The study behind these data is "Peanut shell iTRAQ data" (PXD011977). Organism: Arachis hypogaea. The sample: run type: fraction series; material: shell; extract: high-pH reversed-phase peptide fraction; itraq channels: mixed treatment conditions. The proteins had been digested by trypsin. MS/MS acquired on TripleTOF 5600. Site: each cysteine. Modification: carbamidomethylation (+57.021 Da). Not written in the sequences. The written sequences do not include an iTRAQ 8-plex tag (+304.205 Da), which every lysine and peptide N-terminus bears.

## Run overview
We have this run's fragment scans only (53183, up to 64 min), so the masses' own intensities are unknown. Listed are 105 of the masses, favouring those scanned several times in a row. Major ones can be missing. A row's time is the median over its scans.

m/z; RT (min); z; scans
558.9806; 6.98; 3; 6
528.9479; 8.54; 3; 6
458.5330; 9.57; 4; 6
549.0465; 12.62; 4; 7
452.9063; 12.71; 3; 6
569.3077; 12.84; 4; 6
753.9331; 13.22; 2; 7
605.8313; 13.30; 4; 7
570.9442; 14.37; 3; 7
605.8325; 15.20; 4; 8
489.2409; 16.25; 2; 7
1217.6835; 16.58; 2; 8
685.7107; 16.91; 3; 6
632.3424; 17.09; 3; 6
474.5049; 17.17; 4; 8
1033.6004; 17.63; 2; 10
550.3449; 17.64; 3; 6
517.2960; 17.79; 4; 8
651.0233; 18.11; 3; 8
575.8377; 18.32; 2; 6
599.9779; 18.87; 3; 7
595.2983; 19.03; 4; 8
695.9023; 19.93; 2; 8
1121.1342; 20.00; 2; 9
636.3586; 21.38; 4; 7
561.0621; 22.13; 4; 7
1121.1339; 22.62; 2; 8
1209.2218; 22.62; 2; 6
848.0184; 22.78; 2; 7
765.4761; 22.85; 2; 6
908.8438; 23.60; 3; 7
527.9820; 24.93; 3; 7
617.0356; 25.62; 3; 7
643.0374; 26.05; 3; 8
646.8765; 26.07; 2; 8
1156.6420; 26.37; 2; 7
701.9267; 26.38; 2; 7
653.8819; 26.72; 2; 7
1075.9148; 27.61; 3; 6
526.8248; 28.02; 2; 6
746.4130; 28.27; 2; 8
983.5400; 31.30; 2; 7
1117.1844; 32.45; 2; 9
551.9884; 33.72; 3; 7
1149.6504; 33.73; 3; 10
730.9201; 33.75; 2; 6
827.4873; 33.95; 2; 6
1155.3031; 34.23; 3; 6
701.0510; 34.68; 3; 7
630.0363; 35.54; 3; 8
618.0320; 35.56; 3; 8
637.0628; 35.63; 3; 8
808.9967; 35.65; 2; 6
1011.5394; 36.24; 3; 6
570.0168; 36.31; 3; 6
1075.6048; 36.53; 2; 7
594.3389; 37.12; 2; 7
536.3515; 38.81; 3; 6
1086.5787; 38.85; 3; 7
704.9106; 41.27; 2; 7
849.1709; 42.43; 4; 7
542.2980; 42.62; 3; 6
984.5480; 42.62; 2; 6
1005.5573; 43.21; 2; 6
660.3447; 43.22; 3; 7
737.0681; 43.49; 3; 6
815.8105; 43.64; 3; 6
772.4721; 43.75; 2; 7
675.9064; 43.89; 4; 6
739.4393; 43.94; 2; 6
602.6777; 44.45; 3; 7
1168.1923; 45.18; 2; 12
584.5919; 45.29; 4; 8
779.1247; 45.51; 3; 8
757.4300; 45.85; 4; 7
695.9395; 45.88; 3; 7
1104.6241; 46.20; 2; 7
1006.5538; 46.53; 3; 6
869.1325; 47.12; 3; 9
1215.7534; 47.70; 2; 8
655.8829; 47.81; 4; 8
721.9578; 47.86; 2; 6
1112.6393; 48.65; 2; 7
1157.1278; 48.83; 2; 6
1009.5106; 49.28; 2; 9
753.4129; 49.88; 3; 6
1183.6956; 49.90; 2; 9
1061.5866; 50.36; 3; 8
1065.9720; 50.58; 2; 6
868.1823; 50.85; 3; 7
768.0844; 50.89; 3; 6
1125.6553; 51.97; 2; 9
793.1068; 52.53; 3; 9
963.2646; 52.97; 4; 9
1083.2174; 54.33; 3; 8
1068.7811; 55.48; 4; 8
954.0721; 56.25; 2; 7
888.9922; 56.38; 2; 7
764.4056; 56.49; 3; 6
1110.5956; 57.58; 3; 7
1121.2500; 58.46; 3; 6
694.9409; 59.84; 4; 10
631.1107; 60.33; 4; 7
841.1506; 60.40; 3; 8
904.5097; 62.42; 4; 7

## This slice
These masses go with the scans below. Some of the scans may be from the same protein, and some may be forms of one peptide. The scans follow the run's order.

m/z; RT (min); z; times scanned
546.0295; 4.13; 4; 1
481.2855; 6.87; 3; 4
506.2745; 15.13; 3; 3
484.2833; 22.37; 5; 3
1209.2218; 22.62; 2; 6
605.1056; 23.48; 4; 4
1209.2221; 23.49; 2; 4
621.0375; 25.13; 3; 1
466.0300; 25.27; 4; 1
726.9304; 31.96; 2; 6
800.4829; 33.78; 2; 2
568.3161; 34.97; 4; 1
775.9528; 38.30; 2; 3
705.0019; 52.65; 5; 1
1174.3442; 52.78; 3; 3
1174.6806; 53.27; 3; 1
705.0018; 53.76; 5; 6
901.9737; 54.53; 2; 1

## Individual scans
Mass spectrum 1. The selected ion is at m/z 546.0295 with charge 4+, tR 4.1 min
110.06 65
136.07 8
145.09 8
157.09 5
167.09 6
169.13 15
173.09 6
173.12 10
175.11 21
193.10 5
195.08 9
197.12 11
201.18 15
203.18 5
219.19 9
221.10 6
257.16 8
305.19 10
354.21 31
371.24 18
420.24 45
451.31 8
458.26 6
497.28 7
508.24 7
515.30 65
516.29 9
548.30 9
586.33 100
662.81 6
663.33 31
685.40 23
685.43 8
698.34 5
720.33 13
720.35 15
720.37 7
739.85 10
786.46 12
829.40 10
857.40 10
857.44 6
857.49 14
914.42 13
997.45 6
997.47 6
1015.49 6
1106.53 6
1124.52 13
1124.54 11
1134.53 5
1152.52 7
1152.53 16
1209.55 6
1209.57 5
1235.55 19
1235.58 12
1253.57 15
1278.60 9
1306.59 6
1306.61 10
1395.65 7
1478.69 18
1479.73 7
Peaks accounted for: y2-NH3 257.16 | y3-NH3 354.21 | y3 371.24 | b1 420.24 | y4 458.26 | y5-H2O 497.28 | b7²⁺ 508.24 | y5 515.30 | b2 548.30 | y6 586.33 | b10²⁺ 662.81 | b3 663.33 | y7 685.40 | b11²⁺ 698.34 | b4 720.35 | b12-H2O²⁺ 739.85 | y8 786.46 | a5 829.40 | b5 857.40 | y9 857.49 | b6 914.42 | b7-H2O 997.47 | b7 1015.49 | a8 1124.54 | b8-H2O 1134.53 | b8 1152.53 | b9-H2O 1235.58 | b9 1253.57 | b10-H2O 1306.61 | b11 1395.65 | b12-H2O 1478.69
Peptide call: DQDGHGTHTAATVAGSPVR (99%)
Source protein: Subtilisin-like protease SBT1.3 (Ahy_B09g100183, A0A444XX17)

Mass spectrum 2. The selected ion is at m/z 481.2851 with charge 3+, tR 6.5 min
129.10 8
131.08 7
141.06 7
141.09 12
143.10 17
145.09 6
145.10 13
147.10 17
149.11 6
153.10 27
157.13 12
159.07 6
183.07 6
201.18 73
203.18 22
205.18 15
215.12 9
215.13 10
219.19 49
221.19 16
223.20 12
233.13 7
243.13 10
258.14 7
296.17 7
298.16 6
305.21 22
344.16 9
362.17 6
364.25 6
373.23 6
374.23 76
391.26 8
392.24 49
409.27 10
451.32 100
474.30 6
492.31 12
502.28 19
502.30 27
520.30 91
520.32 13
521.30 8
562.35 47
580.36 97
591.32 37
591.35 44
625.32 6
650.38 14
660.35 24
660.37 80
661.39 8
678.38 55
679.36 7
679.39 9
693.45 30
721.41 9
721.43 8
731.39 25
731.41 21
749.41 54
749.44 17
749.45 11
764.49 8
Peaks accounted for: a1 364.25 | y4-NH3²⁺ 374.23 | b1 392.24 | y1 451.32 | a2 492.31 | b2-H2O 502.30 | b2 520.30 | y2-H2O 562.35 | y2 580.36 | b3 591.35 | a4 650.38 | b4-H2O 660.37 | b4 678.38 | y3 693.45 | a5 721.41 | precursor²⁺ 721.43 | b5-H2O 731.39 | b5 749.41 | y4 764.49
Peptide call: SQASALEK (99%)
Source protein: Malate dehydrogenase (Ahy_A09g043413, A0A445BI73)

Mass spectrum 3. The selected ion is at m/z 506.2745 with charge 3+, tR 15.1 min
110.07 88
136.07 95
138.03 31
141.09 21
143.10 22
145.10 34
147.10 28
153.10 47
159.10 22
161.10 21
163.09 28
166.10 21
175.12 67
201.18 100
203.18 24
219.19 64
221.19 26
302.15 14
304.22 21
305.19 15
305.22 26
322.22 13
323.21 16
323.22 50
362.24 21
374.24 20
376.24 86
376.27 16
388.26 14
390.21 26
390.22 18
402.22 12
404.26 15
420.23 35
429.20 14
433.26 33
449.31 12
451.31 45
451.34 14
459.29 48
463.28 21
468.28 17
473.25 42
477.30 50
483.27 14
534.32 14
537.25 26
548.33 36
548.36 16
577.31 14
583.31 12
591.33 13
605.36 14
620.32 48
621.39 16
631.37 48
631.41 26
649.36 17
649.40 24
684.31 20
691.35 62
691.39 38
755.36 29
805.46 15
Peaks accounted for: y1 175.12 | b1 376.24 | y3 390.21 | a2 449.31 | b2-H2O 459.29 | y4-CH4SO 473.25 | b2 477.30 | y4 537.25 | b3 548.33 | a4 621.39 | b4-H2O 631.37 | b4 649.40 | y5 684.31 | y6-CH4SO 691.35 | y6 755.36
Peptide call: ATATLAFM[+15.9949]NTR (99%)
Source protein: Subtilisin-like protease SBT1.3 (Ahy_B09g100183, A0A444XX17)

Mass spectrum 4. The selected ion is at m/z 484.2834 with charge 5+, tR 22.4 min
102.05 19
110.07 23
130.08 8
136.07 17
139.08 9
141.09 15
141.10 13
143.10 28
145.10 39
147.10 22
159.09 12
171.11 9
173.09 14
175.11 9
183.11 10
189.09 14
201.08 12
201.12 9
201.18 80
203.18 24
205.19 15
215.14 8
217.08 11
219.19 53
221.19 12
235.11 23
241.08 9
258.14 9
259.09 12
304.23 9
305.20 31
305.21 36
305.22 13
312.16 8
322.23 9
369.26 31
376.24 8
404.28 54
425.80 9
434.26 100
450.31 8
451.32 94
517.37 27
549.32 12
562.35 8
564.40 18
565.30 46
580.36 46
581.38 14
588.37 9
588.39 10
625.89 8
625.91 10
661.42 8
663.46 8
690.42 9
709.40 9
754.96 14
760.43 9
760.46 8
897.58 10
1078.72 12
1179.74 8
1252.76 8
Peaks accounted for: b1²⁺ 369.26 | b2²⁺ 425.80 | y1 451.32 | y2-H2O 562.35 | y2 580.36 | b5-H2O²⁺ 581.38 | b6²⁺ 625.89 | b7²⁺ 690.42 | y3 709.40 | b8²⁺ 754.96 | b4 1078.72 | b5 1179.74
Peptide call: KLDLTAEELSEEK (99%)
Source protein: Malate dehydrogenase (Ahy_A09g043413, A0A445BI73)

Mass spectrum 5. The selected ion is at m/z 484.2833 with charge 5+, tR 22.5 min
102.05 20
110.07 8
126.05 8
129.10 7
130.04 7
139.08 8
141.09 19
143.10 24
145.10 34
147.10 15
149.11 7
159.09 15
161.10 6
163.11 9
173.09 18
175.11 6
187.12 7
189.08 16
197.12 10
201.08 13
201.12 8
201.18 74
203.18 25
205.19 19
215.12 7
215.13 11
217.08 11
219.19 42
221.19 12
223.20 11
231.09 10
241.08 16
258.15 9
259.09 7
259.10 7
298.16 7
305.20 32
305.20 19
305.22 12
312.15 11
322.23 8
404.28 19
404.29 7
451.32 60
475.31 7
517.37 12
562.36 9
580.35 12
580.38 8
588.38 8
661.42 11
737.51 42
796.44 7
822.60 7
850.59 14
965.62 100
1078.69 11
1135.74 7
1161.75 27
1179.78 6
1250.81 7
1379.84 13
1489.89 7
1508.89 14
The same precursor as scan 4 and at about the same time. Recurring here: scan 4's b4, y1 and y2.
Peaks accounted for: y1 451.32 | y2-H2O 562.36 | y2 580.35 | b1 737.51 | y4 796.44 | a2 822.60 | b2 850.59 | b3 965.62 | b4 1078.69 | b5-H2O 1161.75 | b5 1179.78 | b6 1250.81 | b7 1379.84 | b8 1508.89
Peptide call: KLDLTAEELSEEK (99%)
Source protein: Malate dehydrogenase (Ahy_A09g043413, A0A445BI73)

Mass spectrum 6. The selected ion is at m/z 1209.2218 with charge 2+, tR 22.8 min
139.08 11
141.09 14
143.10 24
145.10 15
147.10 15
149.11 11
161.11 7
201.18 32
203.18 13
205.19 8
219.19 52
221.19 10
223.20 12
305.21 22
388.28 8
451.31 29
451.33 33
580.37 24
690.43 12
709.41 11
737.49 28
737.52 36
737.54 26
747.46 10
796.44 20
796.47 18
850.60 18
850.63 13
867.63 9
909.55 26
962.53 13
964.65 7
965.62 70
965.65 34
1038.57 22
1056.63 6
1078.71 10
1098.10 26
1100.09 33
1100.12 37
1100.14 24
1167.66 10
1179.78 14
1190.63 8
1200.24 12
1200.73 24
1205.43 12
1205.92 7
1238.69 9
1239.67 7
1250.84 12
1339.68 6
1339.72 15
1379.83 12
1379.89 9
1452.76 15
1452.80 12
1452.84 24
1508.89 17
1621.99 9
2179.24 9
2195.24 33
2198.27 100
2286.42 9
Same neutral mass as scan 4, at another charge and at about the same time. Recurring here: scan 4's b4, b7²⁺, y2 and y3.
Peaks accounted for: y2 580.37 | b7²⁺ 690.43 | y3 709.41 | b1 737.52 | y4 796.44 | b2 850.60 | b3 965.62 | y6 1038.57 | b4 1078.71 | b5 1179.78 | y9 1339.68 | b7 1379.83 | y10 1452.76 | b8 1508.89 | b9 1621.99
Peptide call: KLDLTAEELSEEK (99%)
Source protein: Malate dehydrogenase (Ahy_A09g043413, A0A445BI73)

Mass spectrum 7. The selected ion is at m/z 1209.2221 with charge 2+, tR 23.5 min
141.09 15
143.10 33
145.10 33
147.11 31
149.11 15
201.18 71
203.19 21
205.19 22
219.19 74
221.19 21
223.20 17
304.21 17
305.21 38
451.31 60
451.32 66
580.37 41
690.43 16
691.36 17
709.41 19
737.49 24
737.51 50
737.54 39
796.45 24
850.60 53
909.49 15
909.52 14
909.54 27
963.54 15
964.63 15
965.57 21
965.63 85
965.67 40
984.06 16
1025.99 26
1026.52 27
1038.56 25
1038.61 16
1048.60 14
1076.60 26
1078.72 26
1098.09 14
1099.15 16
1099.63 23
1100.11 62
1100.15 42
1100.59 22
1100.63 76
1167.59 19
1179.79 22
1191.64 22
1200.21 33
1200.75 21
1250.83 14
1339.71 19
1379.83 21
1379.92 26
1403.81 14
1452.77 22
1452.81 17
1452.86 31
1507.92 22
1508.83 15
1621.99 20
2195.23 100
Same precursor as scan 6. Recurring here: scan 6's b7, b7²⁺, b9, y2, y3, y4, y6 and y10.
Peaks accounted for: y1 451.32 | y2 580.37 | b7²⁺ 690.43 | y3 709.41 | b1 737.51 | y4 796.45 | b2 850.60 | y5 909.52 | b3 965.63 | b12²⁺ 984.06 | y6 1038.56 | b4 1078.72 | y7 1167.59 | precursor-H2O²⁺ 1200.21 | y9 1339.71 | b7 1379.83 | y10 1452.77 | b9 1621.99
Peptide call: KLDLTAEELSEEK (99%)
Source protein: Malate dehydrogenase (Ahy_A09g043413, A0A445BI73)

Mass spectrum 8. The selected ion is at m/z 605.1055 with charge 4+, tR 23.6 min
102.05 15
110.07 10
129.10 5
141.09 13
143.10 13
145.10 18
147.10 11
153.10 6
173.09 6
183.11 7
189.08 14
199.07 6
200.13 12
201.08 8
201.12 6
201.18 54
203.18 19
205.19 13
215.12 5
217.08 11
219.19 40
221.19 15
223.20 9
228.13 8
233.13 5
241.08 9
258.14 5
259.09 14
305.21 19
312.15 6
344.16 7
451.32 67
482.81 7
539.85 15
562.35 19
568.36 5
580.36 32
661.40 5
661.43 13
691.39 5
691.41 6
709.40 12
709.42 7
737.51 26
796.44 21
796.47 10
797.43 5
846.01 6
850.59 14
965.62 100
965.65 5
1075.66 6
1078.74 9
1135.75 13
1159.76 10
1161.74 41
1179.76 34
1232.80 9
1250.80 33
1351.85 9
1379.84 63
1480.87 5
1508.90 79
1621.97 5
Same neutral mass as scan 4, at another charge. Shared peaks include that scan's b5, y1, y2 and y3.
Peaks accounted for: EE internal 259.09 | y1 451.32 | b4²⁺ 539.85 | y2-H2O 562.35 | y2 580.36 | y3-H2O 691.39 | y3 709.40 | b1 737.51 | y4 796.44 | b2 850.59 | b3 965.62 | b5-H2O 1161.74 | b5 1179.76 | b6-H2O 1232.80 | b6 1250.80 | a7 1351.85 | b7 1379.84 | a8 1480.87 | b8 1508.90 | b9 1621.97
Peptide call: KLDLTAEELSEEK (99%)
Source protein: Malate dehydrogenase (Ahy_A09g043413, A0A445BI73)

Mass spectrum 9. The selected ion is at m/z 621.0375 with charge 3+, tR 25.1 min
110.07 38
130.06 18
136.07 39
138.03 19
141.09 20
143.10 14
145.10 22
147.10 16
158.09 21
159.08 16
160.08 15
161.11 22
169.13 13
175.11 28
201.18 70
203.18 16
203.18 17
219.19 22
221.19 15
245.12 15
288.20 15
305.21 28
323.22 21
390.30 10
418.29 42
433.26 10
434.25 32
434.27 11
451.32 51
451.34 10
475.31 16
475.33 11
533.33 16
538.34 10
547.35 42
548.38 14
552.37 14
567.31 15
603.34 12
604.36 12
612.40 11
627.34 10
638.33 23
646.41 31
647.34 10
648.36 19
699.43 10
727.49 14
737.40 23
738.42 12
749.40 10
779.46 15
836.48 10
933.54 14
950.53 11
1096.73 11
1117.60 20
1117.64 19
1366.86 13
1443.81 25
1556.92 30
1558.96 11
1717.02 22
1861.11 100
Peaks accounted for: a1 390.30 | b1 418.29 | b9²⁺ 612.40 | y6 638.33 | b4-NH3 727.49 | y7 737.40 | y8 836.48 | y11 1117.60 | y14 1443.81 | precursor 1861.11
Peptide call: LGIRPSPVVAAFSSR (90%)
Source protein: Subtilisin-like protease SBT1.3 (Ahy_B09g100183, A0A444XX17)

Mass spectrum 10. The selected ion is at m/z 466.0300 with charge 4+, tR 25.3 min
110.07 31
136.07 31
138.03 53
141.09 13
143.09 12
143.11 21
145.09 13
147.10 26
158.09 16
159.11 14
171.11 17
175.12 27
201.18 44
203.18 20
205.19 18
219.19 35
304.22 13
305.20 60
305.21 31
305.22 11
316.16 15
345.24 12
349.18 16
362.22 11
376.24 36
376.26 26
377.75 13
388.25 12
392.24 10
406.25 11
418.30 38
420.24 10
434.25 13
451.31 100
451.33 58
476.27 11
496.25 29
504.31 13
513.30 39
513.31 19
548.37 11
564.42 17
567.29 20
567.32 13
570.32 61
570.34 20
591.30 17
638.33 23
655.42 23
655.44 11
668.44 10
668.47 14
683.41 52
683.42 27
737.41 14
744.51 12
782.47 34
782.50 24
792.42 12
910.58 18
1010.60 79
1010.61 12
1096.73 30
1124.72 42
The same neutral mass as scan 9, in a different charge state and at about the same time. Shared peaks include that scan's b1, y6 and y7.
Peaks accounted for: y1-NH3 158.09 | y1 175.12 | y3 349.18 | b1 418.30 | y4 496.25 | b7-H2O²⁺ 504.31 | y5 567.29 | y6 638.33 | b11²⁺ 683.42 | y7 737.41 | b4 744.51 | b6-H2O 910.58 | b8 1124.72
Peptide call: LGIRPSPVVAAFSSR (99%)
Source protein: Subtilisin-like protease SBT1.3 (Ahy_B09g100183, A0A444XX17)

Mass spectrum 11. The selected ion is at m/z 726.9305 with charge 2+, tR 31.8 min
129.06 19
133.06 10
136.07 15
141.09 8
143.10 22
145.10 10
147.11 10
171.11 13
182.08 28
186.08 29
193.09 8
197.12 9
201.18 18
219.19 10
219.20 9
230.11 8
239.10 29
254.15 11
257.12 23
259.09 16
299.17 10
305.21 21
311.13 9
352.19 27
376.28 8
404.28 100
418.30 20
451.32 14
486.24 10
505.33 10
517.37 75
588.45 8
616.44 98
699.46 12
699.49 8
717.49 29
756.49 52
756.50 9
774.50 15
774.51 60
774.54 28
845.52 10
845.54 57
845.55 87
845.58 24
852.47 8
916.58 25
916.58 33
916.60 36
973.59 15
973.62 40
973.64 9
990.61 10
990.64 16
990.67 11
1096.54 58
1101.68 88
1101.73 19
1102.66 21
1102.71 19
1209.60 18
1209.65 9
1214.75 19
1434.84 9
Peaks accounted for: y2 239.10 | GQI internal 299.17 | y3 352.19 | a1 376.28 | b1 404.28 | b2 517.37 | a3 588.45 | b3 616.44 | b4-H2O 699.46 | b4 717.49 | b5-H2O 756.49 | b5 774.50 | b6 845.54 | b7 916.58 | b8 973.59 | b10 1214.75
Peptide call: VLVTGAAGQIGY (99%)
Source protein: Malate dehydrogenase (Ahy_A09g043413, A0A445BI73)

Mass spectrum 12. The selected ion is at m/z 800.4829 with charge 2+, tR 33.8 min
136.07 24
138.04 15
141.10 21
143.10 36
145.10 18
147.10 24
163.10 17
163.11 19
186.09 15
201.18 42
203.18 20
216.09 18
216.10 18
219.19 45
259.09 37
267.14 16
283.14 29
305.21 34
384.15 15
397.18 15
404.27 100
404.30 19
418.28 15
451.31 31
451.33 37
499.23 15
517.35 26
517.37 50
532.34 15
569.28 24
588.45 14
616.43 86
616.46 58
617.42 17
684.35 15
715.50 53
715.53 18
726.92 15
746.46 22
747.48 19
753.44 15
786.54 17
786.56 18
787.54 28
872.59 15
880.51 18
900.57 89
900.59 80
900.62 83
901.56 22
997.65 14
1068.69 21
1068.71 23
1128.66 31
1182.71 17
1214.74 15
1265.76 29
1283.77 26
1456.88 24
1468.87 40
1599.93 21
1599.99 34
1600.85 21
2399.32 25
Peaks accounted for: ANP internal 283.14 | intact tag 305.21 | b2 517.37 | a3 588.45 | b3 616.43 | b4 715.50 | b5 786.54 | a6 872.59 | b6 900.57 | b7 997.65 | b8 1068.69 | b9 1182.71 | b10-H2O 1265.76 | b10 1283.77 | b12 1468.87
Peptide call: VLVVANPANTNAL (99%)
Source protein: Malate dehydrogenase (Ahy_A09g043413, A0A445BI73)

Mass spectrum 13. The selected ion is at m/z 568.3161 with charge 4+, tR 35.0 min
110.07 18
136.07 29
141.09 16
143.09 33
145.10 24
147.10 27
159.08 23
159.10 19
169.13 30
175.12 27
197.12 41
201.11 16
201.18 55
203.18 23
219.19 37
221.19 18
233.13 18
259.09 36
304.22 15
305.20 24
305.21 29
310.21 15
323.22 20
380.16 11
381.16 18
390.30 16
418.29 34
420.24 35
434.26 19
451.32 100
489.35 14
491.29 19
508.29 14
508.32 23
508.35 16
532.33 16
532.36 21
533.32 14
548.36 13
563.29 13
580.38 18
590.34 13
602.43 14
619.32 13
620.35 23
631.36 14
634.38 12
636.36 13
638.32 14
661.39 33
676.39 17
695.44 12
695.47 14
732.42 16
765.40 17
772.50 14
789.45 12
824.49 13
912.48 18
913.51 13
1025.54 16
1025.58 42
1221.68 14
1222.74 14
Peaks accounted for: y1 175.12 | a1 390.30 | b1 418.29 | y4 508.29 | b2 532.33 | y5-NH3 619.32 | y5 636.36 | b3 661.39 | y6 765.40 | y7 912.48 | y8 1025.54 | y10 1221.68
Peptide call: LNEMGVTPVLFEQPVHR (99%)
Source protein: Dipeptide epimerase (Ahy_B03g061924, A0A444ZSH0)

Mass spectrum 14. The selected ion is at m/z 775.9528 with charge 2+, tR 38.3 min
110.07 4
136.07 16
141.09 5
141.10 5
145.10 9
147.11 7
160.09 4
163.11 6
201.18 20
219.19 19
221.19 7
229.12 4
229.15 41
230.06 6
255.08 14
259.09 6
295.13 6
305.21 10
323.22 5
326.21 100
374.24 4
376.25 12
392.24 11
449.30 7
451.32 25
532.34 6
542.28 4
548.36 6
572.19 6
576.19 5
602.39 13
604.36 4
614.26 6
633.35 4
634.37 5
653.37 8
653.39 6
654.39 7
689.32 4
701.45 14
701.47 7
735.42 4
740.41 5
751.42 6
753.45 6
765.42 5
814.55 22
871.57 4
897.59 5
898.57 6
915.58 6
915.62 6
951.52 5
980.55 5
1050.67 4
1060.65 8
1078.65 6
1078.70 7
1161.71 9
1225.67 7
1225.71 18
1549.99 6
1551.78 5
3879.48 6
Peaks accounted for: y2 229.15 | intact tag 305.21 | y3 326.21 | b1 392.24 | b3 602.39 | b4 701.45 | b6 915.58 | b7-H2O 1060.65 | b7 1078.65 | b8 1225.67
Peptide call: SPIVITYM[+15.9949]PPI (99%)
Source protein: Subtilisin-like protease SBT1.3 (Ahy_B09g100183, A0A444XX17)

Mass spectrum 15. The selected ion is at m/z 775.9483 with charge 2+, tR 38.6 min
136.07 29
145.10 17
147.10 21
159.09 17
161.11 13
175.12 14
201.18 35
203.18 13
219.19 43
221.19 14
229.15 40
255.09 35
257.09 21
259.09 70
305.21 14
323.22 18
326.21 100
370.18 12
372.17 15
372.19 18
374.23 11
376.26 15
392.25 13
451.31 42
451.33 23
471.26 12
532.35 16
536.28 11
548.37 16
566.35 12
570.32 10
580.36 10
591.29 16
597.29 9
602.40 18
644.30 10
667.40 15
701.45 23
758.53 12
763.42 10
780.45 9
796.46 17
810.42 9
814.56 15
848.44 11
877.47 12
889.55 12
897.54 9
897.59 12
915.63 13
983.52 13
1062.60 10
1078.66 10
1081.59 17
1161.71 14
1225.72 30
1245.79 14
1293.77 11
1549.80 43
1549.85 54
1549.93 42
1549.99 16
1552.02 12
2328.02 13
The same precursor as scan 14 and at about the same time. Shared peaks include that scan's b1, b4, b7, y2 and y3.
Peaks accounted for: y2 229.15 | y3 326.21 | b1 392.25 | b4 701.45 | b6-H2O 897.59 | y9 1062.60 | b7 1078.66
Peptide call: SPIVITYM[+15.9949]PPI (99%)
Source protein: Subtilisin-like protease SBT1.3 (Ahy_B09g100183, A0A444XX17)

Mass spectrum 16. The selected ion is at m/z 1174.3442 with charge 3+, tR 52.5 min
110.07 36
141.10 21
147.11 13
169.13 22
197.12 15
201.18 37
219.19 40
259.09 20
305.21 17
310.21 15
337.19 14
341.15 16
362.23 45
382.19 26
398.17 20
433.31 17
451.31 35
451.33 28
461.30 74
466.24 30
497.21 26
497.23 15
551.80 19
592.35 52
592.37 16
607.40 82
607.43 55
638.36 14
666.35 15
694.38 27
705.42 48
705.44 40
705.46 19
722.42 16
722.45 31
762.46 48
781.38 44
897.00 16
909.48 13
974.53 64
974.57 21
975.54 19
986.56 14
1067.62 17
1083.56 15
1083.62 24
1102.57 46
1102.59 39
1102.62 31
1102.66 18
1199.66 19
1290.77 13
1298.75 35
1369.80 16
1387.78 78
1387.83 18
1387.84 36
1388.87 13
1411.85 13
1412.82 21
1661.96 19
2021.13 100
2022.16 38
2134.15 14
Peaks accounted for: PVI internal 310.21 | PPAA internal 337.19 | b1 362.23 | GPDQ internal 398.17 | a2 433.31 | y1 451.33 | b2 461.30 | b3 592.35 | y3 607.40 | y11²⁺ 694.38 | b4 705.42 | y4 722.45 | b5 762.46 | b14²⁺ 897.00 | b7 974.53 | b7+i 975.54 | b8 1102.59 | b9 1199.66 | y11 1387.78 | b13 1661.96 | b16 2021.13 | b17 2134.15
Peptide call: GVMLGPDQPVILHMLDIPPAAESLN[+0.9840]GVK (90%)
Source protein: a variant or close relative of Malate dehydrogenase (Ahy_A09g043413, A0A445BI73)

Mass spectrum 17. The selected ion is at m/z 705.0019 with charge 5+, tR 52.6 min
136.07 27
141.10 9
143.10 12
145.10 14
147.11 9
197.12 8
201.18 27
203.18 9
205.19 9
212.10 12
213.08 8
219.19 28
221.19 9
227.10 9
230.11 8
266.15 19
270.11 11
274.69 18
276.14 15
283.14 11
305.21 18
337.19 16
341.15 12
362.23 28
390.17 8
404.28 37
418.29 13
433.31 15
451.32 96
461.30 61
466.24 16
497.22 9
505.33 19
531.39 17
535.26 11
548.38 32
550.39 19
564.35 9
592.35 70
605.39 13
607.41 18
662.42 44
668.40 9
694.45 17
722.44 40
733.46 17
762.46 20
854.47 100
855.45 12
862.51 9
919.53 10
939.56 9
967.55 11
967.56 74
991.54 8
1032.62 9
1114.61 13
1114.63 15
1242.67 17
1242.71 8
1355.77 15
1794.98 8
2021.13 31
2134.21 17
Same neutral mass as scan 16, in a different charge state and at about the same time. Shared peaks include that scan's b1, b2, b3, b5, b16, y1, y3 and y4.
Peaks accounted for: PPAA internal 337.19 | PDQ internal 341.15 | b1 362.23 | a2 433.31 | y1 451.32 | b2 461.30 | PPAAE internal 466.24 | HMLD internal 497.22 | y2 550.39 | a3 564.35 | b3 592.35 | y3 607.41 | y4 722.44 | b5 762.46 | b16 2021.13 | b17 2134.21
Peptide call: GVMLGPDQPVILHMLDIPPAAESLN[+0.9840]GVK (90%)
Source protein: a variant or close relative of Malate dehydrogenase (Ahy_A09g043413, A0A445BI73)

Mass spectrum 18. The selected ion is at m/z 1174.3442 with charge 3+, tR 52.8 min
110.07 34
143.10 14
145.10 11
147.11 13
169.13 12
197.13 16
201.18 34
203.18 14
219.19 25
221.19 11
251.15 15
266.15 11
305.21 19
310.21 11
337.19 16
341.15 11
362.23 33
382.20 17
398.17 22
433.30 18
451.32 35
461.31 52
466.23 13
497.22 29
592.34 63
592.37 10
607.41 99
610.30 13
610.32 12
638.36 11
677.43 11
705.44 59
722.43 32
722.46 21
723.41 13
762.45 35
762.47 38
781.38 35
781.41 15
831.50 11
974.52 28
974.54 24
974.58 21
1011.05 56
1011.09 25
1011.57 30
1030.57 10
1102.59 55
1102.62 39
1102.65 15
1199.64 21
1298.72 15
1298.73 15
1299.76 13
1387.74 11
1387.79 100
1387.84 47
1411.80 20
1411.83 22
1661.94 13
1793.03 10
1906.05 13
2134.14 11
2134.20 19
The same precursor as scan 16 and at about the same time. The peaks in common include that scan's b8, b9, b13, b17, y1, y3, y4 and y11.
Peaks accounted for: intact tag 305.21 | PVI internal 310.21 | PDQ internal 341.15 | b1 362.23 | GPDQ internal 398.17 | a2 433.30 | y1 451.32 | b2 461.31 | PPAAE internal 466.23 | HMLD internal 497.22 | b3 592.34 | y3 607.41 | a4 677.43 | b4 705.44 | y4 722.43 | b5 762.45 | b7 974.52 | b16²⁺ 1011.05 | b8 1102.59 | b9 1199.64 | b10 1298.72 | y11 1387.79 | b11 1411.80 | b13 1661.94 | b15 1906.05 | b17 2134.14
Peptide call: GVMLGPDQPVILHMLDIPPAAESLN[+0.9840]GVK (99%)
Source protein: a variant or close relative of Malate dehydrogenase (Ahy_A09g043413, A0A445BI73)

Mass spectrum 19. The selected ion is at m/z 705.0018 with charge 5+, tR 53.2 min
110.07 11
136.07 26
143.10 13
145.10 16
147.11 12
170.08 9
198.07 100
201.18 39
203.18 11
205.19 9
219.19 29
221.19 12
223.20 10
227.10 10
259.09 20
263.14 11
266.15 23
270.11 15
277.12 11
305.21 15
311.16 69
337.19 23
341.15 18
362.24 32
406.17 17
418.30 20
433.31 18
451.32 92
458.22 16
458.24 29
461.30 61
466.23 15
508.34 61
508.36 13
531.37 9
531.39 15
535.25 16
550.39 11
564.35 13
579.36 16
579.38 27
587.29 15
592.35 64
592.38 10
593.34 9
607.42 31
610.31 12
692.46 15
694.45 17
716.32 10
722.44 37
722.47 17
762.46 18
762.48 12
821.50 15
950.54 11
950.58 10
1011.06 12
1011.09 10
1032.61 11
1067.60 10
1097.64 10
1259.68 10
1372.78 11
Same precursor as scan 17. Recurring here: scan 17's b1, b2, b3, b5, y1, y2, y3 and y4.
Peaks accounted for: imm(H) 110.07 | PPA internal 266.15 | intact tag 305.21 | PDQ internal 341.15 | b1 362.24 | a2 433.31 | y1 451.32 | b2 461.30 | PPAAE internal 466.23 | y2 550.39 | a3 564.35 | b3 592.35 | y3 607.42 | y4 722.44 | b5 762.46 | b16²⁺ 1011.06 | b17²⁺ 1067.60
Peptide call: GVMLGPDQPVILHMLDIPPAAESLN[+0.9840]GVK (85%) / none of these (15%)
Source protein: a variant or close relative of Malate dehydrogenase (Ahy_A09g043413, A0A445BI73)

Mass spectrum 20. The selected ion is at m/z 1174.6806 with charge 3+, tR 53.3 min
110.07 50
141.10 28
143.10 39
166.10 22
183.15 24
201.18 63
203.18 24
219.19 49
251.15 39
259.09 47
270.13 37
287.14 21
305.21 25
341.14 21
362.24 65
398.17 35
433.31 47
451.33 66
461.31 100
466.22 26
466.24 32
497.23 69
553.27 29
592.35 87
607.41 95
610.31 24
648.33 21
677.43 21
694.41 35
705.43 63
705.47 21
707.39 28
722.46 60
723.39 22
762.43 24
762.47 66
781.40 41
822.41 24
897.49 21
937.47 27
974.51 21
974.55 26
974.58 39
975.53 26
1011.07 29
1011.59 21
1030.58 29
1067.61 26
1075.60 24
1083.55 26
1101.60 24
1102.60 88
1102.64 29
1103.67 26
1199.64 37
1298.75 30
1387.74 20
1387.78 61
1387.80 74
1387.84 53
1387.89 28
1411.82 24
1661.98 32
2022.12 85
Peaks accounted for: intact tag 305.21 | b1 362.24 | GPDQ internal 398.17 | a2 433.31 | y1 451.33 | b2 461.31 | PPAAES internal 553.27 | b3 592.35 | y3 607.41 | a4 677.43 | y11²⁺ 694.41 | b4 705.43 | b5 762.43 | b7 974.51 | b17²⁺ 1067.61 | b8 1102.60 | b9 1199.64 | y11 1387.78 | b11 1411.82 | b13 1661.98
Peptide call: GVMLGPDQPVILHMLDIPPAAESLN[+0.9840]GVK as its M+1 isotope (90%)
Source protein: a variant or close relative of Malate dehydrogenase (Ahy_A09g043413, A0A445BI73)

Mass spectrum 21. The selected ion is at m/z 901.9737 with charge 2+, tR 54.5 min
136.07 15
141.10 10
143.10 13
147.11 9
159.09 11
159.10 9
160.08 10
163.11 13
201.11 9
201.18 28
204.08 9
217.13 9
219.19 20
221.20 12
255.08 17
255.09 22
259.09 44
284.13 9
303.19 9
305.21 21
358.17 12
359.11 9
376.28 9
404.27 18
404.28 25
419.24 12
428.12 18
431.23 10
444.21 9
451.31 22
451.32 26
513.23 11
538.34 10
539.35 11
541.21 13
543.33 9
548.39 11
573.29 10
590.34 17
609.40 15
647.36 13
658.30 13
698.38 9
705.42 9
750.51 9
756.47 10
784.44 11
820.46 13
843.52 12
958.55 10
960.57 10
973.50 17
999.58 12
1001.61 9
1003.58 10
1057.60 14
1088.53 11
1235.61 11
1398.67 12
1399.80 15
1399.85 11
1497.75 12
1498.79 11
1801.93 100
Peaks accounted for: none made
Peptide call: no peptide assigned

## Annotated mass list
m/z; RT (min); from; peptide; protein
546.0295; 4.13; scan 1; DQDGHGTHTAATVAGSPVR; Subtilisin-like protease SBT1.3 (A0A444XX17)
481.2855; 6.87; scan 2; SQASALEK; Malate dehydrogenase (A0A445BI73)
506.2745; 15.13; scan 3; ATATLAFM[+15.9949]NTR; Subtilisin-like protease SBT1.3 (A0A444XX17)
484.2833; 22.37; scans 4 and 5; KLDLTAEELSEEK; Malate dehydrogenase (A0A445BI73)
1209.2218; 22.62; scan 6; KLDLTAEELSEEK; Malate dehydrogenase (A0A445BI73)
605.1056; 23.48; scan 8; KLDLTAEELSEEK; Malate dehydrogenase (A0A445BI73)
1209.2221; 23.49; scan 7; KLDLTAEELSEEK; Malate dehydrogenase (A0A445BI73)
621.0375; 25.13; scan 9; LGIRPSPVVAAFSSR; Subtilisin-like protease SBT1.3 (A0A444XX17)
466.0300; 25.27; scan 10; LGIRPSPVVAAFSSR; Subtilisin-like protease SBT1.3 (A0A444XX17)
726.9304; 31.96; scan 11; VLVTGAAGQIGY; Malate dehydrogenase (A0A445BI73)
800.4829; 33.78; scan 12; VLVVANPANTNAL; Malate dehydrogenase (A0A445BI73)
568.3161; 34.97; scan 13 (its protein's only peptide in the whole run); LNEMGVTPVLFEQPVHR; Dipeptide epimerase (A0A444ZSH0) (rests on one peptide)
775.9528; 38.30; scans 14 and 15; SPIVITYM[+15.9949]PPI; Subtilisin-like protease SBT1.3 (A0A444XX17)
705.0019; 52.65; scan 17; GVMLGPDQPVILHMLDIPPAAESLN[+0.9840]GVK; a variant or close relative of Malate dehydrogenase (A0A445BI73)
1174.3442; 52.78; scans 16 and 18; GVMLGPDQPVILHMLDIPPAAESLN[+0.9840]GVK; a variant or close relative of Malate dehydrogenase (A0A445BI73)
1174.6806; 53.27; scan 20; GVMLGPDQPVILHMLDIPPAAESLN[+0.9840]GVK as its M+1 isotope; a variant or close relative of Malate dehydrogenase (A0A445BI73)
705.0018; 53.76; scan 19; GVMLGPDQPVILHMLDIPPAAESLN[+0.9840]GVK; a variant or close relative of Malate dehydrogenase (A0A445BI73)
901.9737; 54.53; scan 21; unlabelled; -

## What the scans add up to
- Scans 1, 3, 9, 10, 14 and 15: 4 peptides of Subtilisin-like protease SBT1.3 (Ahy_B09g100183, A0A444XX17). These scans cover residues 227-245, 491-516 and 775-785 of its 785 residues.
- Scans 2, 4, 5, 6, 7, 8, 11, 12, 16, 17, 18, 19 and 20: 5 peptides of Malate dehydrogenase (Ahy_A09g043413, A0A445BI73) or of its close relatives.